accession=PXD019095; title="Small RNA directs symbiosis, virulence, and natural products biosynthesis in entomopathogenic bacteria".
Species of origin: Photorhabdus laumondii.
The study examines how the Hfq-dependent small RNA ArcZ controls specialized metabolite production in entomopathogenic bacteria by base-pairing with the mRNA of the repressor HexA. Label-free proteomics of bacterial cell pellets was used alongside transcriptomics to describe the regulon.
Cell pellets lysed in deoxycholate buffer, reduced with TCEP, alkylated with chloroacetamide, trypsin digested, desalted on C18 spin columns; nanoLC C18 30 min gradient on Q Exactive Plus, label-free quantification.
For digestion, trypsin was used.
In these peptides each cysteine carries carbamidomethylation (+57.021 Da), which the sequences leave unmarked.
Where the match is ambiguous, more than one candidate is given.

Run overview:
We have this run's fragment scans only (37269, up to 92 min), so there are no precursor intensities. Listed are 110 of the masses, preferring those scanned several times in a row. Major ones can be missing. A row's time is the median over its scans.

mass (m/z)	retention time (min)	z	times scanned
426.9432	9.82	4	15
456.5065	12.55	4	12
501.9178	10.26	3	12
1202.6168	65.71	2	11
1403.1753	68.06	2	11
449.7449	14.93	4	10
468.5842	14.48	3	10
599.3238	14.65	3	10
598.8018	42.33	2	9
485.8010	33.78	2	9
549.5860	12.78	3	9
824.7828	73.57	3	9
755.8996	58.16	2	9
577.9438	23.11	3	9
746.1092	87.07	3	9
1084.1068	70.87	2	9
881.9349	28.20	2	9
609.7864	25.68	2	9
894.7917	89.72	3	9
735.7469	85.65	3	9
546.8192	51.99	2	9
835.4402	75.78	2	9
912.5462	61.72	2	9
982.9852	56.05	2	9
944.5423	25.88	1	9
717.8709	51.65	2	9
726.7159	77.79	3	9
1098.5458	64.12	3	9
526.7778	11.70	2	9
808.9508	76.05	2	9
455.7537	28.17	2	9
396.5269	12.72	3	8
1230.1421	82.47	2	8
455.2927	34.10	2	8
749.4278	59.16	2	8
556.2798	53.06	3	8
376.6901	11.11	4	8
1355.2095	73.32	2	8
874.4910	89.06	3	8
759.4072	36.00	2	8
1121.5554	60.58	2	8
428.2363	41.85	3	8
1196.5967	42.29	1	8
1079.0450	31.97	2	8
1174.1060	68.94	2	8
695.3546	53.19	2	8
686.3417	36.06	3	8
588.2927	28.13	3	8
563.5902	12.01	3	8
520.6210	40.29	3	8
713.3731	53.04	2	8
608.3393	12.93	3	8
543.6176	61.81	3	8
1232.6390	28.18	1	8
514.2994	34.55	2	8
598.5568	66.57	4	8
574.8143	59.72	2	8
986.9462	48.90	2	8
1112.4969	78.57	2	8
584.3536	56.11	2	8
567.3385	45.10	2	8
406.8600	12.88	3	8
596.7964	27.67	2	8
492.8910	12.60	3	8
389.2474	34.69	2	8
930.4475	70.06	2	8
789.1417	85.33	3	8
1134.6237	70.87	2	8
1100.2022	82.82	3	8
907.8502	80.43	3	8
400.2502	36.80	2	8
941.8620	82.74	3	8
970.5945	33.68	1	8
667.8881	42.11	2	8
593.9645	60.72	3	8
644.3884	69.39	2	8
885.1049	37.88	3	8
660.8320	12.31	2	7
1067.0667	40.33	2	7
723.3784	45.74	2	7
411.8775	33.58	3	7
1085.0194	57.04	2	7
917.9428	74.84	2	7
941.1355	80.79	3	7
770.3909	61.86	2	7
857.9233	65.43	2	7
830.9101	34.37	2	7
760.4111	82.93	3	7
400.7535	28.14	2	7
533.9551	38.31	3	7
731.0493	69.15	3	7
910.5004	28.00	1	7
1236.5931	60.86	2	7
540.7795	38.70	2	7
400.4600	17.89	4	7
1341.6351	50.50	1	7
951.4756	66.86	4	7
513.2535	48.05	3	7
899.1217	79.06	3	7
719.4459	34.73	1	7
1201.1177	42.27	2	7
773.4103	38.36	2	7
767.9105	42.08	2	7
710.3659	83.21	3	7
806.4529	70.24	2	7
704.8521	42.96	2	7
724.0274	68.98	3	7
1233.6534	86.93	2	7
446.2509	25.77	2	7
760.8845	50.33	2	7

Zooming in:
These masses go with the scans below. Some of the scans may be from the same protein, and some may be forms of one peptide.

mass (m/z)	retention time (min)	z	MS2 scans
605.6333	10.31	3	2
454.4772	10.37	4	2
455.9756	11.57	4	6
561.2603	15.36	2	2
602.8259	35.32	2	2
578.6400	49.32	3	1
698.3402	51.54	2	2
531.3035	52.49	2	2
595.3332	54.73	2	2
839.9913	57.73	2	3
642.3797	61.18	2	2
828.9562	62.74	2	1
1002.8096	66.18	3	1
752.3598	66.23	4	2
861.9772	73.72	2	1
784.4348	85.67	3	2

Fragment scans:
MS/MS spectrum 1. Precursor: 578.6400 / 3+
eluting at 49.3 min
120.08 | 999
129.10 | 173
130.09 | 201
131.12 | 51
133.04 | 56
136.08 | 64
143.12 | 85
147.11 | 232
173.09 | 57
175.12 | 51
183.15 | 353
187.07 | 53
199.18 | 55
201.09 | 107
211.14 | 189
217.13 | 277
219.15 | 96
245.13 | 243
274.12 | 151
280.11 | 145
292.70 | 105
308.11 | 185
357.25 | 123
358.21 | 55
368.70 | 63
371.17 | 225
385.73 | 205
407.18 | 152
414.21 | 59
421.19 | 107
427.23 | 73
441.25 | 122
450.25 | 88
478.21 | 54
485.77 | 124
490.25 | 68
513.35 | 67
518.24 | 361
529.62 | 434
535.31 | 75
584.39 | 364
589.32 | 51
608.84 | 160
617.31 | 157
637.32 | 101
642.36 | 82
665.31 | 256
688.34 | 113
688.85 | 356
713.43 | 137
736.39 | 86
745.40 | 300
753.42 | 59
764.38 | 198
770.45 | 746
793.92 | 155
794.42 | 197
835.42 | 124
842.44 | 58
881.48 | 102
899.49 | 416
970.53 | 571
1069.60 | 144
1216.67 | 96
Candidate: FPLCFVAEGEARPLK, secure
Protein: RNA chaperone ProQ (proQ, Q7N3N2)
Fragment annotation: 120.08: imm(F) | 129.10: y1-H2O | 130.09: y1-NH3 | 133.04: imm(C(cam)) | 147.11: y1 | 173.09: int. AE-CO | 183.15: int. PL-CO | 187.07: int. EG | 201.09: int. AE | 211.14: int. PL | 217.13: a2 | 245.13: b2 | 274.12: int. LC | 280.11: int. CF-CO | 292.70: y5^2 | 308.11: int. CF | 357.25: y3 | 358.21: b3 | 371.17: int. PLC | 385.73: y7^2 | 407.18: int. CFV | 414.21: int. GEAR | 421.19: int. LCF | 441.25: y8-H2O^2 | 450.25: y8^2 | 478.21: int. CFVA | 485.77: y9^2 | 490.25: a4 | 513.35: y4 | 518.24: b4 | 529.62: y14^3 | 535.31: y10^2 | 584.39: y5 | 608.84: y11^2 | 617.31: int. PLCFV | 637.32: a5 | 665.31: b5 | 688.34: int. PLCFVA | 688.85: y12^2 | 713.43: y6 | 736.39: y13-H2O^2 | 745.40: y13^2 | 764.38: b6 | 770.45: y7 | 793.92: y14^2 | 794.42: y14^2 iso1 | 835.42: b7 | 881.48: y8-H2O | 899.49: y8 | 970.53: y9 | 1069.60: y10 | 1216.67: y11

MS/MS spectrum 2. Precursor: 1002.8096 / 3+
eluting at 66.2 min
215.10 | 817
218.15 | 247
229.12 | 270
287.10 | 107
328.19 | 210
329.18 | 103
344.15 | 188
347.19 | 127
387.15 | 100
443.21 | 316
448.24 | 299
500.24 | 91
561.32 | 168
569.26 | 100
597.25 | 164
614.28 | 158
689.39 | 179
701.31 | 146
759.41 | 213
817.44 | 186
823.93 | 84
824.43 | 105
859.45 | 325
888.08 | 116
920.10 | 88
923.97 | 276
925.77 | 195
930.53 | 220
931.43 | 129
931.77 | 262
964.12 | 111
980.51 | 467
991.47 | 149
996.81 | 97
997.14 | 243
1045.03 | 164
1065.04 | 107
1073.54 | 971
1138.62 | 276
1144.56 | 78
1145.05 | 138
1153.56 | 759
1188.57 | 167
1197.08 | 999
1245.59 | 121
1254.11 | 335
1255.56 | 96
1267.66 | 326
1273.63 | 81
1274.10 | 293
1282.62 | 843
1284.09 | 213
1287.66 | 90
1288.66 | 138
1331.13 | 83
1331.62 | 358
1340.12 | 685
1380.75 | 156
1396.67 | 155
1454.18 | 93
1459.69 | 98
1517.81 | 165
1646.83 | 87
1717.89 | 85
Candidate: VDLDGNSCGELEAEHIEHALQQLTEAK, secure
Protein: RNA chaperone ProQ (proQ, Q7N3N2)
Fragment annotation: 215.10: b2 | 218.15: y2 | 229.12: int. DL | 287.10: int. DGN | 328.19: b3 | 329.18: y3-H2O | 344.15: int. DLD | 347.19: y3 | 443.21: b4 | 448.24: y4 | 500.24: b5 | 561.32: y5 | 597.25: b6-NH3 | 614.28: b6 | 689.39: y6 | 701.31: b7 | 759.41: y13^2 | 817.44: y7 | 823.93: y14^2 | 824.43: y14^2 iso1 | 859.45: y15^2 | 923.97: y16^2 | 930.53: y8 | 980.51: y17^2 | 996.81: precursor-H2O^3 | 997.14: precursor-NH3^3 | 1045.03: y18^2 | 1065.04: y19-NH3^2 | 1073.54: y19^2 | 1138.62: y10 | 1144.56: y20-H2O^2 | 1145.05: y20-NH3^2 | 1153.56: y20^2 | 1188.57: y21-NH3^2 | 1197.08: y21^2 | 1245.59: y22-NH3^2 | 1254.11: y22^2 | 1267.66: y11 | 1274.10: y23-NH3^2 | 1282.62: y23^2 | 1331.62: y24-NH3^2 | 1340.12: y24^2 | 1380.75: y12 | 1396.67: y25^2 | 1454.18: y26^2 | 1517.81: y13 | 1717.89: y15

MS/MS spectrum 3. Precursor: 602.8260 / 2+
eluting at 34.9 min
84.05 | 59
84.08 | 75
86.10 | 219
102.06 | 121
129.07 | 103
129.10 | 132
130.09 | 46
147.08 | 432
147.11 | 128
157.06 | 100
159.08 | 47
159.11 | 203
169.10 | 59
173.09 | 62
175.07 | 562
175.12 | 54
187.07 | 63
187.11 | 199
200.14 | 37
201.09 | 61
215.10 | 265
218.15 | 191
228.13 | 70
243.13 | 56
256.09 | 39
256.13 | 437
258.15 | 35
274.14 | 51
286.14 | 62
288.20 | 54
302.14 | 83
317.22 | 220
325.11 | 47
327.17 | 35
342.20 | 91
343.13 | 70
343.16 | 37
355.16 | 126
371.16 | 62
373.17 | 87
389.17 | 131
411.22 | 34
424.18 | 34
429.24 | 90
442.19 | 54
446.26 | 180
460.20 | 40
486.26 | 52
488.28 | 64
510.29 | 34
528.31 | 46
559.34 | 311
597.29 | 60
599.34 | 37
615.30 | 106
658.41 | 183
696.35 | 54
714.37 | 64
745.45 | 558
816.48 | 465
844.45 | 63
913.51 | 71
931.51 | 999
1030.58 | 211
Candidate: SSVDASVLEVAK, secure
Protein: RNA chaperone ProQ (proQ, Q7N3N2)
Fragment annotation: 84.05: imm(E-H2O) | 84.08: imm(K-NH3) | 86.10: imm(L/I) | 102.06: imm(E) | 129.10: y1-H2O | 130.09: y1-NH3 | 147.08: a2 | 147.11: y1 | 157.06: b2-H2O | 159.08: int. AS | 159.11: int. SV-CO | 169.10: int. SV-H2O | 175.07: b2 | 187.07: int. DA | 187.11: int. SV | 200.14: y2-H2O | 215.10: int. VD | 218.15: y2 | 243.13: int. LE | 256.13: b3-H2O | 258.15: int. ASV | 274.14: b3 | 286.14: int. VDA | 302.14: int. SVD | 317.22: y3 | 342.20: int. VLE | 371.16: b4-H2O | 373.17: int. SVDA | 389.17: b4 | 429.24: y4-NH3 | 442.19: b5-H2O | 446.26: y4 | 460.20: b5 | 559.34: y5 | 658.41: y6 | 745.45: y7 | 816.48: y8 | 913.51: y9-H2O | 931.51: y9 | 1030.58: y10

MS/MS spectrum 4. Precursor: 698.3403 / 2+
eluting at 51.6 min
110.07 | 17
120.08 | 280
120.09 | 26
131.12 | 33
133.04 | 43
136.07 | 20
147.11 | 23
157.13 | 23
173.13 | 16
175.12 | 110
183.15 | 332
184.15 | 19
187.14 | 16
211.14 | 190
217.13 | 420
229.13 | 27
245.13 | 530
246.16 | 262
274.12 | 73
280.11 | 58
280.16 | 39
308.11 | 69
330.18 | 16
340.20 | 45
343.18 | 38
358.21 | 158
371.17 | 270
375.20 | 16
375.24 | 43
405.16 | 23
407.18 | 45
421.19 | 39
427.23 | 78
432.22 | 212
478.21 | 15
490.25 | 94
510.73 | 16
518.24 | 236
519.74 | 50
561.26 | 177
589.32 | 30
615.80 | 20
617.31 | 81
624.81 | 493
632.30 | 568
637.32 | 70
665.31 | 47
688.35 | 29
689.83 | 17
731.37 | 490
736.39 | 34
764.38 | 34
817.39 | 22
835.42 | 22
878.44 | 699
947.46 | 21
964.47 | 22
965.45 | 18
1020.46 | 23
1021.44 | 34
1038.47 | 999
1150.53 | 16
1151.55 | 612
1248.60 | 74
Against scan 1, this peptide measures about 338.23 Da lighter. Shared peaks include that scan's b2, b3, b4, b5, b6 and b7. Moved by the same mass: that scan's y4 to 175.12 (y1 here), y5 to 246.16 (y2 here), y6 to 375.20 (y3 here), y7 to 432.22 (y4 here), y8 to 561.26 (y5 here).
Candidate: FPLCFVAEGEAR, secure
Protein: RNA chaperone ProQ (proQ, Q7N3N2)
Fragment annotation: 120.08: imm(F) | 133.04: imm(C(cam)) | 175.12: y1 | 183.15: int. PL-CO | 184.15: int. PL-CO iso1 | 211.14: int. PL | 217.13: a2 | 229.13: y2-NH3 | 245.13: b2 | 246.16: y2 | 274.12: int. LC | 280.11: int. CF-CO | 308.11: int. CF | 340.20: b3-H2O | 358.21: b3 | 371.17: int. PLC | 375.20: y3 | 407.18: int. CFV | 421.19: int. LCF | 432.22: y4 | 478.21: int. CFVA | 490.25: a4 | 510.73: y9-H2O^2 | 518.24: b4 | 519.74: y9^2 | 561.26: y5 | 615.80: y11-H2O^2 | 617.31: int. PLCFV | 624.81: y11^2 | 632.30: y6 | 637.32: a5 | 665.31: b5 | 688.35: int. PLCFVA | 731.37: y7 | 736.39: a6 | 764.38: b6 | 835.42: b7 | 878.44: y8 | 964.47: b8 | 1020.46: y9-H2O | 1038.47: y9 | 1150.53: b10 | 1151.55: y10 | 1248.60: y11

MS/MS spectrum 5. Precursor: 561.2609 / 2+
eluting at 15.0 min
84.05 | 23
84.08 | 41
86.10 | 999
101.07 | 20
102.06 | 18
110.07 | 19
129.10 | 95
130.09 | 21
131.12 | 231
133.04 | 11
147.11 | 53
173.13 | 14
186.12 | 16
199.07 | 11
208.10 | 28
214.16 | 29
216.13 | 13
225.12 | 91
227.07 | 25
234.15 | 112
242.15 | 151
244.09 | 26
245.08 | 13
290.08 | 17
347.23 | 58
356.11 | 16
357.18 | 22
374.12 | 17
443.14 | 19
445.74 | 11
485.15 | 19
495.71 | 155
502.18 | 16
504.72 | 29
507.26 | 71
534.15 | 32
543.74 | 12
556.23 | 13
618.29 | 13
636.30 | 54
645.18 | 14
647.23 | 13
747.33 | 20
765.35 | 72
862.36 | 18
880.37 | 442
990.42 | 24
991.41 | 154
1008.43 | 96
Candidate: IQDEECLSK, secure
Protein: RNA chaperone ProQ (proQ, Q7N3N2)
Fragment annotation: 84.05: imm(E-H2O) | 84.08: imm(K-NH3) | 86.10: imm(L/I) | 101.07: imm(Q) | 102.06: imm(E) | 129.10: y1-H2O | 130.09: y1-NH3 | 133.04: imm(C(cam)) | 147.11: y1 | 214.16: a2 | 216.13: y2-H2O | 225.12: b2-NH3 | 227.07: int. DE-H2O | 234.15: y2 | 242.15: b2 | 244.09: int. QD | 245.08: int. DE | 290.08: int. EC | 347.23: y3 | 356.11: int. DEE-H2O | 357.18: b3 | 374.12: int. DEE | 495.71: y8-H2O^2 | 502.18: int. QDEE | 504.72: y8^2 | 507.26: y4 | 534.15: int. DEEC | 618.29: y5-H2O | 636.30: y5 | 747.33: y6-H2O | 765.35: y6 | 862.36: y7-H2O | 880.37: y7 | 990.42: y8-H2O | 991.41: y8-NH3 | 1008.43: y8

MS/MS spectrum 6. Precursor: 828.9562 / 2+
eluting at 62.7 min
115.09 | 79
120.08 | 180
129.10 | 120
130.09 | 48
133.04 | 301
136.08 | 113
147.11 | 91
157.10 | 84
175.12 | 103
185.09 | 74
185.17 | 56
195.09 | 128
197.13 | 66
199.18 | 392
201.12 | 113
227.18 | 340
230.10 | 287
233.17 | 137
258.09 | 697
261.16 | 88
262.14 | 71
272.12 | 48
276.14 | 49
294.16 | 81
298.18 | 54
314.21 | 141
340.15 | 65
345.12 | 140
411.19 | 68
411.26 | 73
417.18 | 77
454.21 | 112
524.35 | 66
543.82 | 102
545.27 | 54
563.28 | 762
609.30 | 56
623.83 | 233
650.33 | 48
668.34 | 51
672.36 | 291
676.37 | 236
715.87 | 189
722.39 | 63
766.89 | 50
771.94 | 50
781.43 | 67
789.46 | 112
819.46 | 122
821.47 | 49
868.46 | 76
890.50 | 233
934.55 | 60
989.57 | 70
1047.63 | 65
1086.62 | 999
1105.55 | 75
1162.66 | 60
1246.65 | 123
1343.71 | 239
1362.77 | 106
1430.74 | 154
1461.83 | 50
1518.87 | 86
Candidate: IISPCPVTILPGFDK, secure
Protein: Ribosomal RNA small subunit methyltransferase B (rsmB, Q7MYI0)
Fragment annotation: 120.08: imm(F) | 129.10: y1-H2O | 130.09: y1-NH3 | 133.04: imm(C(cam)) | 147.11: y1 | 157.10: int. SP-CO | 185.09: int. SP | 197.13: int. PV | 199.18: a2 | 201.12: int. IS | 227.18: b2 | 230.10: int. PC-CO | 258.09: int. PC | 262.14: y2 | 298.18: int. ISP | 314.21: b3 | 345.12: int. SPC | 411.26: b4 | 417.18: int. PGFD | 454.21: int. PCPV | 524.35: int. PVTIL | 543.82: y10^2 | 545.27: y5-H2O | 563.28: y5 | 623.83: y11^2 | 650.33: b6-H2O | 668.34: b6 | 672.36: y12^2 | 676.37: y6 | 715.87: y13^2 | 789.46: y7 | 868.46: b8 | 890.50: y8 | 989.57: y9 | 1086.62: y10 | 1246.65: y11 | 1343.71: y12 | 1430.74: y13

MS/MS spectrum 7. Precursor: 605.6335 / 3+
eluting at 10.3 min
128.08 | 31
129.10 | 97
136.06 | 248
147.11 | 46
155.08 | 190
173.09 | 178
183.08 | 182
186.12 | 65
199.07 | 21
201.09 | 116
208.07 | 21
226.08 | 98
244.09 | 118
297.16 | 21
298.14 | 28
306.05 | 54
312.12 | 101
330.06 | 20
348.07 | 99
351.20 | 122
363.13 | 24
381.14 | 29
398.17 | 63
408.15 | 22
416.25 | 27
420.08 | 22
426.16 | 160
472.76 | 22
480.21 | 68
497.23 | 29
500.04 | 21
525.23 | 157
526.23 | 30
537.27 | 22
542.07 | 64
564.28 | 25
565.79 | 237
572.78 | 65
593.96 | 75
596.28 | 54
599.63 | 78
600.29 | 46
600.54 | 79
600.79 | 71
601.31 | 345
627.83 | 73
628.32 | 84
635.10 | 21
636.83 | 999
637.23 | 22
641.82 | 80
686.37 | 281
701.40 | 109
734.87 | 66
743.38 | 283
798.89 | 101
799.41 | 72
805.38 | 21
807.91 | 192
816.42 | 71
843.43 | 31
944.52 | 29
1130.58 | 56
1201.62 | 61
Candidate: EAENVAAGEKN(deam)ERPTAK, secure
Protein: RNA chaperone ProQ (proQ, Q7N3N2)
Fragment annotation: 129.10: y1-H2O | 147.11: y1 | 173.09: a2 | 183.08: b2-H2O | 201.09: b2 | 226.08: int. EN-H2O | 244.09: int. EN | 312.12: b3-H2O | 351.20: y6^2 | 416.25: y4 | 426.16: b4-H2O | 472.76: y8^2 | 525.23: b5-H2O | 526.23: b5-H2O iso1 | 565.79: y10^2 | 599.63: precursor-H2O^3 | 601.31: y11^2 | 627.83: y12-H2O^2 | 628.32: y12-NH3^2 | 636.83: y12^2 | 686.37: y13^2 | 701.40: y6 | 734.87: y14-NH3^2 | 743.38: y14^2 | 807.91: y15^2 | 816.42: y7 | 843.43: y16^2 | 944.52: y8 | 1130.58: y10 | 1201.62: y11

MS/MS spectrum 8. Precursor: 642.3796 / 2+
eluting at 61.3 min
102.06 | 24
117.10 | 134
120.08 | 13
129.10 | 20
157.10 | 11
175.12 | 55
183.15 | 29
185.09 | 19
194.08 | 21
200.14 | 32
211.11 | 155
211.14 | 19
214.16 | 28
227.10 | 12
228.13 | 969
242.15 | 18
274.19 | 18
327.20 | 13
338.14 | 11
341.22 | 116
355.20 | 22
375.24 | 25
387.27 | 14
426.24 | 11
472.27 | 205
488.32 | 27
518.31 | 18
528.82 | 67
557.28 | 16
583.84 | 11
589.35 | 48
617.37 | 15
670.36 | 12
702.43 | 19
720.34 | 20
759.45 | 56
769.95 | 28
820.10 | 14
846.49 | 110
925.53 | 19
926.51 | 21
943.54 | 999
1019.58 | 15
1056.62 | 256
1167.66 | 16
Candidate: VQLPSGLAMIVR, secure
Protein: RNA chaperone ProQ (proQ, Q7N3N2)
Fragment annotation: 157.10: int. PS-CO | 175.12: y1 | 183.15: int. LP-CO | 185.09: int. PS | 200.14: a2 | 211.11: b2-NH3 | 211.14: int. LP | 214.16: int. QL-CO | 228.13: b2 | 242.15: int. QL | 274.19: y2 | 341.22: b3 | 355.20: int. LPSG | 387.27: y3 | 426.24: int. QLPS | 472.27: y9^2 | 518.31: y4 | 528.82: y10^2 | 557.28: int. PSGLAM | 583.84: y11-H2O^2 | 589.35: y5 | 702.43: y6 | 759.45: y7 | 846.49: y8 | 925.53: y9-H2O | 926.51: y9-NH3 | 943.54: y9 | 1056.62: y10 | 1167.66: y11-NH3

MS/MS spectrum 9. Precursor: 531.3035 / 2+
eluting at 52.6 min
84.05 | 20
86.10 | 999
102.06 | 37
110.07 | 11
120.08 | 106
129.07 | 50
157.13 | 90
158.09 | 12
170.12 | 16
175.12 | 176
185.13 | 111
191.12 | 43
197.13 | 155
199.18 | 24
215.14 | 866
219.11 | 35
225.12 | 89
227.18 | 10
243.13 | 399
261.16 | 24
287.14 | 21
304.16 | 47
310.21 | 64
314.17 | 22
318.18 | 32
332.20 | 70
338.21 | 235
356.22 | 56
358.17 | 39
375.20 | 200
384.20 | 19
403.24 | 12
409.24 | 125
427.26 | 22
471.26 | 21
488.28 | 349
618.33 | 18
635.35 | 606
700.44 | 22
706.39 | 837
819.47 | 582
Candidate: EIIAFLAER, secure
Protein: RNA chaperone ProQ (proQ, Q7N3N2)
Fragment annotation: 84.05: imm(E-H2O) | 86.10: imm(L/I) | 102.06: a1 | 120.08: imm(F) | 157.13: int. IA-CO | 158.09: y1-NH3 | 175.12: y1 | 185.13: int. IA | 191.12: int. AF-CO | 199.18: int. II-CO | 215.14: a2 | 219.11: int. AF | 225.12: b2-H2O | 227.18: int. II | 243.13: b2 | 261.16: int. FL | 287.14: y2-NH3 | 304.16: y2 | 314.17: int. LAE | 318.18: y5^2 | 332.20: int. IAF | 338.21: b3-H2O | 356.22: b3 | 358.17: y3-NH3 | 375.20: y3 | 403.24: int. AFLA | 409.24: b4-H2O | 427.26: b4 | 471.26: y4-NH3 | 488.28: y4 | 618.33: y5-NH3 | 635.35: y5 | 706.39: y6 | 819.47: y7

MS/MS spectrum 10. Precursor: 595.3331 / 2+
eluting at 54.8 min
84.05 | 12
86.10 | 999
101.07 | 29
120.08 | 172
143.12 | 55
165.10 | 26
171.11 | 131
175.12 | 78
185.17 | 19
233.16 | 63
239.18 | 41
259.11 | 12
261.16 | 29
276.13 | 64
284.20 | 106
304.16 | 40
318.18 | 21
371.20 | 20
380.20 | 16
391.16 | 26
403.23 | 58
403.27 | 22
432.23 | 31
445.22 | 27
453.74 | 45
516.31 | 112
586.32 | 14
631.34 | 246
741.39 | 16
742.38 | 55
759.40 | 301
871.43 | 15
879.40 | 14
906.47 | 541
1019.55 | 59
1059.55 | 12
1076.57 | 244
Candidate: IGIFQDIVER, secure
Protein: RNA chaperone ProQ (proQ, Q7N3N2)
Fragment annotation: 84.05: imm(E-H2O) | 86.10: imm(L/I) | 101.07: imm(Q) | 120.08: imm(F) | 143.12: a2 | 171.11: b2 | 175.12: y1 | 233.16: int. IF-CO | 261.16: int. IF | 276.13: int. FQ | 284.20: b3 | 304.16: y2 | 318.18: int. GIF | 371.20: y6-H2O^2 | 380.20: y6^2 | 391.16: int. FQD | 403.23: y3 | 445.22: y7-NH3^2 | 453.74: y7^2 | 516.31: y4 | 586.32: precursor-H2O^2 | 631.34: y5 | 741.39: y6-H2O | 742.38: y6-NH3 | 759.40: y6 | 906.47: y7 | 1019.55: y8 | 1059.55: y9-NH3 | 1076.57: y9

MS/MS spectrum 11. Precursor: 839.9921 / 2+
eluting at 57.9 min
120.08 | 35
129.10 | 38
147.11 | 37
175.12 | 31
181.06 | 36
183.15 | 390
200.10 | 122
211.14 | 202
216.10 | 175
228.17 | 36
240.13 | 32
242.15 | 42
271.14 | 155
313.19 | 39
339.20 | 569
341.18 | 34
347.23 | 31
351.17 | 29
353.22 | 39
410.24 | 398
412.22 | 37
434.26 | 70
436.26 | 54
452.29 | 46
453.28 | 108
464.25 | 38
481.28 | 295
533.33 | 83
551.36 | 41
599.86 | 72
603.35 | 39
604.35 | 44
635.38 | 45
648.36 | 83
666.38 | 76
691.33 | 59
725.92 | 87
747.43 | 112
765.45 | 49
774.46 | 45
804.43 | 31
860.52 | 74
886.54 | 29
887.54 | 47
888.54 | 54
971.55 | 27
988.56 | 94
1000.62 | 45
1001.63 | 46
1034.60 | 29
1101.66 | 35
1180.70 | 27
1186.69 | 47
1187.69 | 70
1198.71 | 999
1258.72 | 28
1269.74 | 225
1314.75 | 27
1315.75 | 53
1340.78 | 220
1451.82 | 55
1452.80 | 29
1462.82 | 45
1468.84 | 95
Candidate: PIQAAPIQIVDVSSLK, secure
Protein: RNA chaperone ProQ (proQ, Q7N3N2)
Fragment annotation: 129.10: y1-H2O | 147.11: y1 | 183.15: a2 | 200.10: int. QA | 211.14: b2 | 240.13: int. AAP | 242.15: int. IQ | 271.14: int. QAA | 313.19: int. IQA | 339.20: b3 | 347.23: y3 | 353.22: int. AAPI | 410.24: b4 | 434.26: y4 | 452.29: int. PIQI | 453.28: a5 | 464.25: b5-NH3 | 481.28: b5 | 533.33: y5 | 551.36: int. PIQIV | 599.86: y11^2 | 635.38: y12^2 | 648.36: y6 | 666.38: int. PIQIVD | 725.92: y14-H2O^2 | 747.43: y7 | 971.55: y9-NH3 | 988.56: y9 | 1101.66: y10 | 1180.70: y11-H2O | 1198.71: y11 | 1269.74: y12 | 1314.75: b13-H2O | 1340.78: y13 | 1451.82: y14-NH3 | 1468.84: y14

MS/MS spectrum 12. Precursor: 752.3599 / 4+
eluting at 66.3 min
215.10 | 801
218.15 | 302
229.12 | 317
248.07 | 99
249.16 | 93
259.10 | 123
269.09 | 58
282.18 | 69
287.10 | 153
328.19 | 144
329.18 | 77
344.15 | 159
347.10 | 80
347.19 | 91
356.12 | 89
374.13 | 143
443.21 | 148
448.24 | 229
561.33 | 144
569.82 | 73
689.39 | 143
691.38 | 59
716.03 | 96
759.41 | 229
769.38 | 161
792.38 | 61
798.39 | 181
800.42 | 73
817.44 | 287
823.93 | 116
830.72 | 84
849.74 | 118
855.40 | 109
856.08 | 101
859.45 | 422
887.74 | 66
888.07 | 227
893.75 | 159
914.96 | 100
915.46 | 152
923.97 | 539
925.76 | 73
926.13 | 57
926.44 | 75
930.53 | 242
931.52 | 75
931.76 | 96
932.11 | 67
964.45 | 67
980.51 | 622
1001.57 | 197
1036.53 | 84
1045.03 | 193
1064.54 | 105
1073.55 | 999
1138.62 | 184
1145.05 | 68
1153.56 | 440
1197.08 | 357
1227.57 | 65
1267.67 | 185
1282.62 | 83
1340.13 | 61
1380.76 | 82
The same neutral mass as scan 2, in a different charge state and at about the same time. Shared peaks include scan 2's y16^2, y17^2, y18^2, y19^2, y20^2, y21^2, y23^2 and y24^2.
Candidate: VDLDGNSCGELEAEHIEHALQQLTEAK, secure
Protein: RNA chaperone ProQ (proQ, Q7N3N2)
Fragment annotation: 215.10: b2 | 218.15: y2 | 229.12: int. DL | 248.07: int. SC | 259.10: int. GNS | 287.10: int. DGN | 328.19: b3 | 329.18: y3-H2O | 344.15: int. DLD | 347.10: int. CGE | 347.19: y3 | 374.13: int. DGNS | 443.21: b4 | 448.24: y4 | 561.33: y5 | 569.82: y10^2 | 689.39: y6 | 716.03: y19^3 | 759.41: y13^2 | 769.38: y20^3 | 798.39: y21^3 | 800.42: y7-NH3 | 817.44: y7 | 823.93: y14^2 | 855.40: y23^3 | 859.45: y15^2 | 893.75: y24^3 | 914.96: y16-H2O^2 | 915.46: y16-NH3^2 | 923.97: y16^2 | 930.53: y8 | 931.52: y8 iso1 | 980.51: y17^2 | 1001.57: y9 | 1036.53: y18-NH3^2 | 1045.03: y18^2 | 1064.54: y19-H2O^2 | 1073.55: y19^2 | 1138.62: y10 | 1145.05: y20-NH3^2 | 1153.56: y20^2 | 1197.08: y21^2 | 1267.67: y11 | 1282.62: y23^2 | 1340.13: y24^2 | 1380.76: y12

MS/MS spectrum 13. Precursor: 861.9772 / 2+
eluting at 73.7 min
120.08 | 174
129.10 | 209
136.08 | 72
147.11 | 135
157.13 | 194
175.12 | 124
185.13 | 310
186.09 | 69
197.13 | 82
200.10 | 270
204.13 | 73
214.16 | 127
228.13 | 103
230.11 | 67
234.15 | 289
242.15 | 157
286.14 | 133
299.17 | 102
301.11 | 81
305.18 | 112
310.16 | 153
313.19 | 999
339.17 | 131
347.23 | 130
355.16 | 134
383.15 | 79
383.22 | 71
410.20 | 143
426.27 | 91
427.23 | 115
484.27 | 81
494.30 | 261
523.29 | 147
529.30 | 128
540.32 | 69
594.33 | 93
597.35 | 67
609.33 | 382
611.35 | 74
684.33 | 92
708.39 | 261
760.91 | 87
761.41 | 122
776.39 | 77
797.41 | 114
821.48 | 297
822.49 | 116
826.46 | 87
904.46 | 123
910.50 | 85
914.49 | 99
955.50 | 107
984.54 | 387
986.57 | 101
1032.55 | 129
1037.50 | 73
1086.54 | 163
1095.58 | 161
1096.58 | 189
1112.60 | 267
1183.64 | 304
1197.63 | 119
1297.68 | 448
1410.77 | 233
Candidate: IAQLNAQYLVDFLSK, secure
Protein: Phosphohydrolase (GPY51_20765, A0A6L9JW91)
Fragment annotation: 120.08: imm(F) | 129.10: y1-H2O | 136.08: imm(Y) | 147.11: y1 | 157.13: a2 | 185.13: b2 | 186.09: int. NA | 200.10: int. AQ | 214.16: int. QL-CO | 228.13: int. LN | 234.15: y2 | 242.15: int. QL | 299.17: int. LNA | 313.19: b3 | 347.23: y3 | 426.27: b4 | 427.23: int. AQLN | 484.27: y8-NH3^2 | 494.30: y4 | 523.29: b5-NH3 | 540.32: b5 | 594.33: b6-NH3 | 609.33: y5 | 611.35: b6 | 708.39: y6 | 760.91: y13-H2O^2 | 761.41: y13-H2O^2 iso1 | 821.48: y7 | 822.49: y7 iso1 | 984.54: y8 | 1095.58: y9-NH3 | 1096.58: y9-NH3 iso1 | 1112.60: y9 | 1183.64: y10 | 1297.68: y11 | 1410.77: y12

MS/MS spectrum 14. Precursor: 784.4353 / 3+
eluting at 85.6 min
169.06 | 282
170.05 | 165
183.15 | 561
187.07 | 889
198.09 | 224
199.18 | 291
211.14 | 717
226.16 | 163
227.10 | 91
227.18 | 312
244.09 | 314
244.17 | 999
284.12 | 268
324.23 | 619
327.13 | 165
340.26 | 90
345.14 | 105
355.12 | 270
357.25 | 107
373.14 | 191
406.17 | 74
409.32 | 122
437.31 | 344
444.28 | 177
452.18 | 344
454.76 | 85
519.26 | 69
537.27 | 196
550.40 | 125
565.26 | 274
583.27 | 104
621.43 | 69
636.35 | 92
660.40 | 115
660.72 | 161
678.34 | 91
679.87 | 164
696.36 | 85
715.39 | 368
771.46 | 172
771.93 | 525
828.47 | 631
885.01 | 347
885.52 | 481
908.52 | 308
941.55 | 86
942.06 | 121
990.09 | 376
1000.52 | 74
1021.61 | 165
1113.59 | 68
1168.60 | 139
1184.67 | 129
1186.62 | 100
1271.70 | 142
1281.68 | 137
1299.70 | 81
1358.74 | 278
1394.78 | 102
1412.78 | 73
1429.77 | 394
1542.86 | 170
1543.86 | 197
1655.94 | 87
Candidate: EGGEPLIIIASSYLHDIVSLPK, secure
Protein: Phosphohydrolase (GPY51_20765, A0A6L9JW91)
Fragment annotation: 169.06: b2-H2O | 183.15: int. PL-CO | 187.07: b2 | 199.18: int. LI-CO | 211.14: int. PL | 226.16: y2-H2O | 227.10: int. EP | 227.18: int. LI | 244.09: b3 | 244.17: y2 | 284.12: int. GEP | 324.23: int. PLI | 340.26: int. LII | 345.14: a4 | 355.12: b4-H2O | 357.25: y3 | 373.14: b4 | 437.31: int. PLII | 444.28: y4 | 452.18: b5-H2O | 454.76: y8^2 | 550.40: int. PLIII | 565.26: b6-H2O | 583.27: b6 | 621.43: int. PLIIIA | 636.35: y11^2 | 678.34: b7-H2O | 679.87: y12^2 | 696.36: b7 | 715.39: y13^2 | 771.46: y7 | 771.93: y14^2 | 828.47: y15^2 | 885.01: y16^2 | 885.52: y16^2 iso1 | 908.52: y8 | 941.55: y17^2 | 942.06: y17^2 iso1 | 990.09: y18^2 | 1021.61: y9 | 1184.67: y10 | 1271.70: y11 | 1358.74: y12 | 1429.77: y13 | 1542.86: y14 | 1543.86: y14 iso1 | 1655.94: y15

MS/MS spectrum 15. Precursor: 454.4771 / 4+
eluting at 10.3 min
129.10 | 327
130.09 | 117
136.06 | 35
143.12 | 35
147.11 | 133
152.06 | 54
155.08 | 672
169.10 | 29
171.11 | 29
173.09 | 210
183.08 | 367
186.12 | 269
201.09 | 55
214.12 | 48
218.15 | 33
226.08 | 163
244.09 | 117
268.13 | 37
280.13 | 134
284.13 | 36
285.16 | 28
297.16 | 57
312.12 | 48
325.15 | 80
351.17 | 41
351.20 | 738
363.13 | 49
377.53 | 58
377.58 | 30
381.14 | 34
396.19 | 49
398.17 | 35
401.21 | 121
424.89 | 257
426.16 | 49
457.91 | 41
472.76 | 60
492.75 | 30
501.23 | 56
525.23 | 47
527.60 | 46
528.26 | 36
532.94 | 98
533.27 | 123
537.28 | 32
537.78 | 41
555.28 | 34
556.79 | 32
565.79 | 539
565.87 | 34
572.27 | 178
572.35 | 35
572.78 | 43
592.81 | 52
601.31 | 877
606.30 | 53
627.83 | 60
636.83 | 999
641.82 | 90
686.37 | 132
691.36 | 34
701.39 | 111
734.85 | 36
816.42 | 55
The same neutral mass as scan 7, at another charge and at about the same time. The peaks in common include scan 7's y6, y6^2, y7, y8^2, y10^2, y11^2, y12^2 and y13^2.
Candidate: EAENVAAGEKN(deam)ERPTAK, probable
Protein: RNA chaperone ProQ (proQ, Q7N3N2)
Fragment annotation: 129.10: y1-H2O | 130.09: y1-NH3 | 143.12: int. VA-CO | 147.11: y1 | 171.11: int. VA | 173.09: a2 | 183.08: b2-H2O | 186.12: int. NV-CO | 201.09: b2 | 214.12: int. NV | 218.15: y2 | 226.08: int. EN-H2O | 244.09: int. EN | 285.16: int. NVA | 312.12: b3-H2O | 351.20: y6^2 | 377.53: y10^3 | 401.21: y11^3 | 424.89: y12^3 | 426.16: b4-H2O | 457.91: y13^3 | 472.76: y8^2 | 525.23: b5-H2O | 537.28: y9^2 | 537.78: y9^2 iso1 | 556.79: y10-H2O^2 | 565.79: y10^2 | 572.35: y5 | 601.31: y11^2 | 627.83: y12-H2O^2 | 636.83: y12^2 | 686.37: y13^2 | 701.39: y6 | 816.42: y7

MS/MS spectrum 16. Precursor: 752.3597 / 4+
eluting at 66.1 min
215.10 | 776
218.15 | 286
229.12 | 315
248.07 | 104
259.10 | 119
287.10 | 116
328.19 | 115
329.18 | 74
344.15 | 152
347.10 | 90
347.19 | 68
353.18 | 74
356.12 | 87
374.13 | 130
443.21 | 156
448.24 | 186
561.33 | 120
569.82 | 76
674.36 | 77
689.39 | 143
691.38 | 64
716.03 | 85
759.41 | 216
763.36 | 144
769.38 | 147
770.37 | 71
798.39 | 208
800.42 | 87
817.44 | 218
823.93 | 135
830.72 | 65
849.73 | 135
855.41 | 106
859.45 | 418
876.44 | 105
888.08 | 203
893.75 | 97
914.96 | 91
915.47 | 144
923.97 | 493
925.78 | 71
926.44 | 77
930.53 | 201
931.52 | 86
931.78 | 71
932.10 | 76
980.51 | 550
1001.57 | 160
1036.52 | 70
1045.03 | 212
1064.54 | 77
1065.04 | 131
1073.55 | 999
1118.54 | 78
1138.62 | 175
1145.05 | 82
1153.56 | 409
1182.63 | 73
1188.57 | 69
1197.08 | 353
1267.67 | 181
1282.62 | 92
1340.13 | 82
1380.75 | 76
The same precursor as scan 12 and at about the same time. Recurring here: scan 12's y20^2, y20^3, y21^2, y21^3, y23^2, y23^3, y24^2 and y24^3.
Candidate: VDLDGNSCGELEAEHIEHALQQLTEAK, secure
Protein: RNA chaperone ProQ (proQ, Q7N3N2)
Fragment annotation: 215.10: b2 | 218.15: y2 | 229.12: int. DL | 248.07: int. SC | 259.10: int. GNS | 287.10: int. DGN | 328.19: b3 | 329.18: y3-H2O | 344.15: int. DLD | 347.10: int. CGE | 347.19: y3 | 374.13: int. DGNS | 443.21: b4 | 448.24: y4 | 561.33: y5 | 569.82: y10^2 | 689.39: y6 | 716.03: y19^3 | 759.41: y13^2 | 769.38: y20^3 | 798.39: y21^3 | 800.42: y7-NH3 | 817.44: y7 | 823.93: y14^2 | 855.41: y23^3 | 859.45: y15^2 | 893.75: y24^3 | 914.96: y16-H2O^2 | 915.47: y16-NH3^2 | 923.97: y16^2 | 930.53: y8 | 931.52: y8 iso1 | 980.51: y17^2 | 1001.57: y9 | 1036.52: y18-NH3^2 | 1045.03: y18^2 | 1064.54: y19-H2O^2 | 1065.04: y19-NH3^2 | 1073.55: y19^2 | 1138.62: y10 | 1145.05: y20-NH3^2 | 1153.56: y20^2 | 1188.57: y21-NH3^2 | 1197.08: y21^2 | 1267.67: y11 | 1282.62: y23^2 | 1340.13: y24^2 | 1380.75: y12

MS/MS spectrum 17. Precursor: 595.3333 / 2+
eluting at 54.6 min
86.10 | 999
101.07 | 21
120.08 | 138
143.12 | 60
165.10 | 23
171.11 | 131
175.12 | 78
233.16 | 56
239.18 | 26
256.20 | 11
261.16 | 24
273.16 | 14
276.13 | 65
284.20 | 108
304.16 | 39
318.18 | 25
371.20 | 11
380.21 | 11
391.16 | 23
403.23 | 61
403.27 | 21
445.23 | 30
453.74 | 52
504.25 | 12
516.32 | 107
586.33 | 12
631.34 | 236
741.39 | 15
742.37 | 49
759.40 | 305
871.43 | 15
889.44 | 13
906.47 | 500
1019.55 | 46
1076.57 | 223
Same precursor as scan 10 and at about the same time. The peaks in common include scan 10's y4, y5, y6, y6^2, y7, y7^2, y8 and y9.
Candidate: IGIFQDIVER, secure
Protein: RNA chaperone ProQ (proQ, Q7N3N2)
Fragment annotation: 86.10: imm(L/I) | 101.07: imm(Q) | 120.08: imm(F) | 143.12: a2 | 171.11: b2 | 175.12: y1 | 233.16: int. IF-CO | 256.20: a3 | 261.16: int. IF | 276.13: int. FQ | 284.20: b3 | 304.16: y2 | 318.18: int. GIF | 371.20: y6-H2O^2 | 380.21: y6^2 | 391.16: int. FQD | 403.23: y3 | 445.23: y7-NH3^2 | 453.74: y7^2 | 504.25: int. IFQD | 516.32: y4 | 586.33: precursor-H2O^2 | 631.34: y5 | 741.39: y6-H2O | 742.37: y6-NH3 | 759.40: y6 | 889.44: y7-NH3 | 906.47: y7 | 1019.55: y8 | 1076.57: y9

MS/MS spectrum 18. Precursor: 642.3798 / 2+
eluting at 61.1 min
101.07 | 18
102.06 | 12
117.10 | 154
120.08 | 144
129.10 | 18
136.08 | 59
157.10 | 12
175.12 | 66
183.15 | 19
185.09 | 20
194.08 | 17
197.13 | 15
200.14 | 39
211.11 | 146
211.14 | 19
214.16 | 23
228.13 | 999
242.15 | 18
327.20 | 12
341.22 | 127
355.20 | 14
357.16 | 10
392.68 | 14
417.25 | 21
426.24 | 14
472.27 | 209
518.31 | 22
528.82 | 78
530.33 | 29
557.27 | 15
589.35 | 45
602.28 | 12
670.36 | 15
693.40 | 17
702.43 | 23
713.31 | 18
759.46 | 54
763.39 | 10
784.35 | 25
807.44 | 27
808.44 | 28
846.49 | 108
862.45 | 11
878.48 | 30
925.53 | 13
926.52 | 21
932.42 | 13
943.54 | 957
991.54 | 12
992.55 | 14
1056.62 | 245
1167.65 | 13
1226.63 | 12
Same precursor as scan 8 and at about the same time. Shared peaks include that scan's y5, y6, y7, y8, y9, y9^2, y10 and y10^2.
Candidate: VQLPSGLAMIVR, secure
Protein: RNA chaperone ProQ (proQ, Q7N3N2)
Fragment annotation: 101.07: imm(Q) | 157.10: int. PS-CO | 175.12: y1 | 183.15: int. LP-CO | 185.09: int. PS | 200.14: a2 | 211.11: b2-NH3 | 211.14: int. LP | 214.16: int. QL-CO | 228.13: b2 | 242.15: int. QL | 341.22: b3 | 355.20: int. LPSG | 426.24: int. QLPS | 472.27: y9^2 | 518.31: y4 | 528.82: y10^2 | 557.27: int. PSGLAM | 589.35: y5 | 702.43: y6 | 759.46: y7 | 846.49: y8 | 925.53: y9-H2O | 926.52: y9-NH3 | 943.54: y9 | 992.55: b10-H2O | 1056.62: y10 | 1167.65: y11-NH3

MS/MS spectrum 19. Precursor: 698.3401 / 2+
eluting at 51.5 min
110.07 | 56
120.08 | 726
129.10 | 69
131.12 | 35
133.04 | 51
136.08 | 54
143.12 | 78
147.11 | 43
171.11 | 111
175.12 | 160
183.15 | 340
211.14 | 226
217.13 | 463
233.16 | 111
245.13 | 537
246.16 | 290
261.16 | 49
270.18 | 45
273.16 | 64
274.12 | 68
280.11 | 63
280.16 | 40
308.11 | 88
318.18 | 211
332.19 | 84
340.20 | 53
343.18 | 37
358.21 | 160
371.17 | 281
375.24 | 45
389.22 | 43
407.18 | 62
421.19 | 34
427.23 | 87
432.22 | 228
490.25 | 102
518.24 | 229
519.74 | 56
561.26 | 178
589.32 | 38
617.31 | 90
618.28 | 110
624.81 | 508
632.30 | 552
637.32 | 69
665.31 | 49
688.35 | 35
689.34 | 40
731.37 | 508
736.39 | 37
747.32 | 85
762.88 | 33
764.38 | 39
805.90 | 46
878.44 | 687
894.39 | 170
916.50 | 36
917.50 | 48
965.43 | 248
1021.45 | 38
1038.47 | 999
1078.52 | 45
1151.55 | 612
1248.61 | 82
The same precursor as scan 4 and at about the same time. The peaks in common include scan 4's y6, y7, y8, y9, y9^2, y10, y11 and y11^2.
Candidate: FPLCFVAEGEAR, secure
Protein: RNA chaperone ProQ (proQ, Q7N3N2)
Fragment annotation: 120.08: imm(F) | 133.04: imm(C(cam)) | 143.12: int. VA-CO | 171.11: int. VA | 175.12: y1 | 183.15: int. PL-CO | 211.14: int. PL | 217.13: a2 | 245.13: b2 | 246.16: y2 | 274.12: int. LC | 280.11: int. CF-CO | 308.11: int. CF | 318.18: int. FVA | 340.20: b3-H2O | 358.21: b3 | 371.17: int. PLC | 407.18: int. CFV | 421.19: int. LCF | 432.22: y4 | 490.25: a4 | 518.24: b4 | 519.74: y9^2 | 561.26: y5 | 617.31: int. PLCFV | 624.81: y11^2 | 632.30: y6 | 637.32: a5 | 665.31: b5 | 688.35: int. PLCFVA | 689.34: precursor-H2O^2 | 731.37: y7 | 736.39: a6 | 764.38: b6 | 878.44: y8 | 1038.47: y9 | 1151.55: y10 | 1248.61: y11

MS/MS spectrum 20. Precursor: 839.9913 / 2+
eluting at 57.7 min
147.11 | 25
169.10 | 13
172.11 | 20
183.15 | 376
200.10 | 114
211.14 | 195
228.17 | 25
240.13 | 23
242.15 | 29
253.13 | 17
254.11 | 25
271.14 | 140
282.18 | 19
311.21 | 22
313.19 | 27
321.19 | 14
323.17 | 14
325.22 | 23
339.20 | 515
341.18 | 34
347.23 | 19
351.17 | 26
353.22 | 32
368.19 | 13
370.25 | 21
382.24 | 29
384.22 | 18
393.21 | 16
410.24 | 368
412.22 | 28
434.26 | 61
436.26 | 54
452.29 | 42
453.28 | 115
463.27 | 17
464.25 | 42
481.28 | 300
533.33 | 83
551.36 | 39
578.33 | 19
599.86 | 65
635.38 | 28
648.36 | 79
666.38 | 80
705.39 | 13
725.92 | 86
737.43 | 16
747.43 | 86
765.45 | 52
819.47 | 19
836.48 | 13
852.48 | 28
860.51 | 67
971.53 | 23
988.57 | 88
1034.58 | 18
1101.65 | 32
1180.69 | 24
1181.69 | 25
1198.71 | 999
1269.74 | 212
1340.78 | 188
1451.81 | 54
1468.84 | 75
The same precursor as scan 11 and at about the same time. Shared peaks include that scan's y9, y10, y11, y11^2, y12, y12^2, y13 and y14.
Candidate: PIQAAPIQIVDVSSLK, secure
Protein: RNA chaperone ProQ (proQ, Q7N3N2)
Fragment annotation: 147.11: y1 | 169.10: int. AP | 172.11: int. QA-CO | 183.15: a2 | 200.10: int. QA | 211.14: b2 | 240.13: int. AAP | 242.15: int. IQ | 271.14: int. QAA | 282.18: int. API | 311.21: a3 | 313.19: int. IQA | 321.19: b3-H2O | 339.20: b3 | 347.23: y3 | 353.22: int. AAPI | 368.19: int. QAAP | 382.24: a4 | 384.22: int. IQAA | 393.21: b4-NH3 | 410.24: b4 | 434.26: y4 | 452.29: int. PIQI | 453.28: a5 | 463.27: b5-H2O | 464.25: b5-NH3 | 481.28: b5 | 533.33: y5 | 551.36: int. PIQIV | 578.33: b6 | 599.86: y11^2 | 635.38: y12^2 | 648.36: y6 | 666.38: int. PIQIVD | 725.92: y14-H2O^2 | 747.43: y7 | 819.47: b8 | 860.51: y8 | 971.53: y9-NH3 | 988.57: y9 | 1101.65: y10 | 1180.69: y11-H2O | 1181.69: y11-H2O iso1 | 1198.71: y11 | 1269.74: y12 | 1340.78: y13 | 1451.81: y14-NH3 | 1468.84: y14

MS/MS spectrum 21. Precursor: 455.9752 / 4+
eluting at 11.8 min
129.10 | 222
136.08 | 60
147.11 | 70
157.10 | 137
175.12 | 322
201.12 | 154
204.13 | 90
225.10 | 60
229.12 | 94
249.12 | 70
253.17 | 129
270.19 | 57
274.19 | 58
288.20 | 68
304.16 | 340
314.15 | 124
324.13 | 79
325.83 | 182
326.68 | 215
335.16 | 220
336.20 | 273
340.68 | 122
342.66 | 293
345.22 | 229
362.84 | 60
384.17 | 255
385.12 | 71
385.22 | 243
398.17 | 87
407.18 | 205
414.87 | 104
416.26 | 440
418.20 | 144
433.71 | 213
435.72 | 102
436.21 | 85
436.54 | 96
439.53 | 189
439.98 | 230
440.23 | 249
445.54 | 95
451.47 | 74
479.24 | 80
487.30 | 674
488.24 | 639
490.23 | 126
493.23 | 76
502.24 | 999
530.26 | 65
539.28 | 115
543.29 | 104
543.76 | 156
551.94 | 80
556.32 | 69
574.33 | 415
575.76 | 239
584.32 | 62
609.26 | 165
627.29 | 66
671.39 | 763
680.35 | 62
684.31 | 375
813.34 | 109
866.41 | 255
Candidate: no confident match

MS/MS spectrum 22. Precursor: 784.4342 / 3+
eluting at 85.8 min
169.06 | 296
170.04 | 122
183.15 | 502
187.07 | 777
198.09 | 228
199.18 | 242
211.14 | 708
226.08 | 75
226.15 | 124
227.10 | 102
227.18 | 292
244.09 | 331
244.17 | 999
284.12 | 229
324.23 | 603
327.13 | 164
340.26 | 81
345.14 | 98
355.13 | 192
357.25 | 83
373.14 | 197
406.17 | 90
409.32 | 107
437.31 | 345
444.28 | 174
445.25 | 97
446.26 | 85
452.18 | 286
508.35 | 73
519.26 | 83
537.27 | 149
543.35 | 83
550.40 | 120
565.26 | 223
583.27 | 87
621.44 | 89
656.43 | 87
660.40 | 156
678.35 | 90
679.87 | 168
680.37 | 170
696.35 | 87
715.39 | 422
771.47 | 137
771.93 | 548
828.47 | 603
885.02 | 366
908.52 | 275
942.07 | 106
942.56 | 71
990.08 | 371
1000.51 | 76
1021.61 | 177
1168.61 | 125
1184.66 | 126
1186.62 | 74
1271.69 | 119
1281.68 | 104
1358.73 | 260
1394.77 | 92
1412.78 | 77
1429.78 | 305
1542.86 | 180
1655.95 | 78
Same precursor as scan 14 and at about the same time. Shared peaks include scan 14's y13, y13^2, y14, y14^2, y15, y15^2, y16^2 and y18^2.
Candidate: EGGEPLIIIASSYLHDIVSLPK, secure
Protein: Phosphohydrolase (GPY51_20765, A0A6L9JW91)
Fragment annotation: 169.06: b2-H2O | 183.15: int. PL-CO | 187.07: b2 | 199.18: int. LI-CO | 211.14: int. PL | 226.08: b3-H2O | 226.15: y2-H2O | 227.10: int. EP | 227.18: int. LI | 244.09: b3 | 244.17: y2 | 284.12: int. GEP | 324.23: int. PLI | 340.26: int. LII | 345.14: a4 | 355.13: b4-H2O | 357.25: y3 | 373.14: b4 | 437.31: int. PLII | 444.28: y4 | 452.18: b5-H2O | 543.35: y5 | 550.40: int. PLIII | 565.26: b6-H2O | 583.27: b6 | 621.44: int. PLIIIA | 656.43: y6 | 678.35: b7-H2O | 679.87: y12^2 | 680.37: y12^2 iso1 | 696.35: b7 | 715.39: y13^2 | 771.47: y7 | 771.93: y14^2 | 828.47: y15^2 | 885.02: y16^2 | 908.52: y8 | 990.08: y18^2 | 1021.61: y9 | 1184.66: y10 | 1271.69: y11 | 1358.73: y12 | 1429.78: y13 | 1542.86: y14 | 1655.95: y15

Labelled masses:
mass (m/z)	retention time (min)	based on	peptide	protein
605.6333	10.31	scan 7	EAENVAAGEKN(deam)ERPTAK	proQ
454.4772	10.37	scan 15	EAENVAAGEKN(deam)ERPTAK	proQ
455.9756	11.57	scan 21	no label	-
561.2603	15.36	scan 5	IQDEECLSK	proQ
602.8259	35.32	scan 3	SSVDASVLEVAK	proQ
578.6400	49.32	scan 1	FPLCFVAEGEARPLK	proQ
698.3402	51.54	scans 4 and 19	FPLCFVAEGEAR	proQ
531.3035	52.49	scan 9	EIIAFLAER	proQ
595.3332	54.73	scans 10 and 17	IGIFQDIVER	proQ
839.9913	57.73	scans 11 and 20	PIQAAPIQIVDVSSLK	proQ
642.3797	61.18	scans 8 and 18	VQLPSGLAMIVR	proQ
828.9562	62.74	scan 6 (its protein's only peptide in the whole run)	IISPCPVTILPGFDK	rsmB (rests on one peptide)
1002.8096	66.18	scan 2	VDLDGNSCGELEAEHIEHALQQLTEAK	proQ
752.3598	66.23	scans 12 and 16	VDLDGNSCGELEAEHIEHALQQLTEAK	proQ
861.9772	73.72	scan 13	IAQLNAQYLVDFLSK	Phosphohydrolase (A0A6L9JW91)
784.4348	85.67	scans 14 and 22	EGGEPLIIIASSYLHDIVSLPK	Phosphohydrolase (A0A6L9JW91)

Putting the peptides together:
- Scans 1, 2, 3, 4, 5, 7, 8, 9, 10, 11, 12, 15, 16, 17, 18, 19 and 20: 10 peptides of RNA chaperone ProQ (proQ, Q7N3N2). These scans cover residues 12-54, 81-107, 123-139, 179-194, 206-217 and 222-233 of its 239 residues.
- Scans 13, 14 and 22: 2 peptides of Phosphohydrolase (GPY51_20765, A0A6L9JW91). These scans cover residues 45-66 and 194-208 of its 231 residues.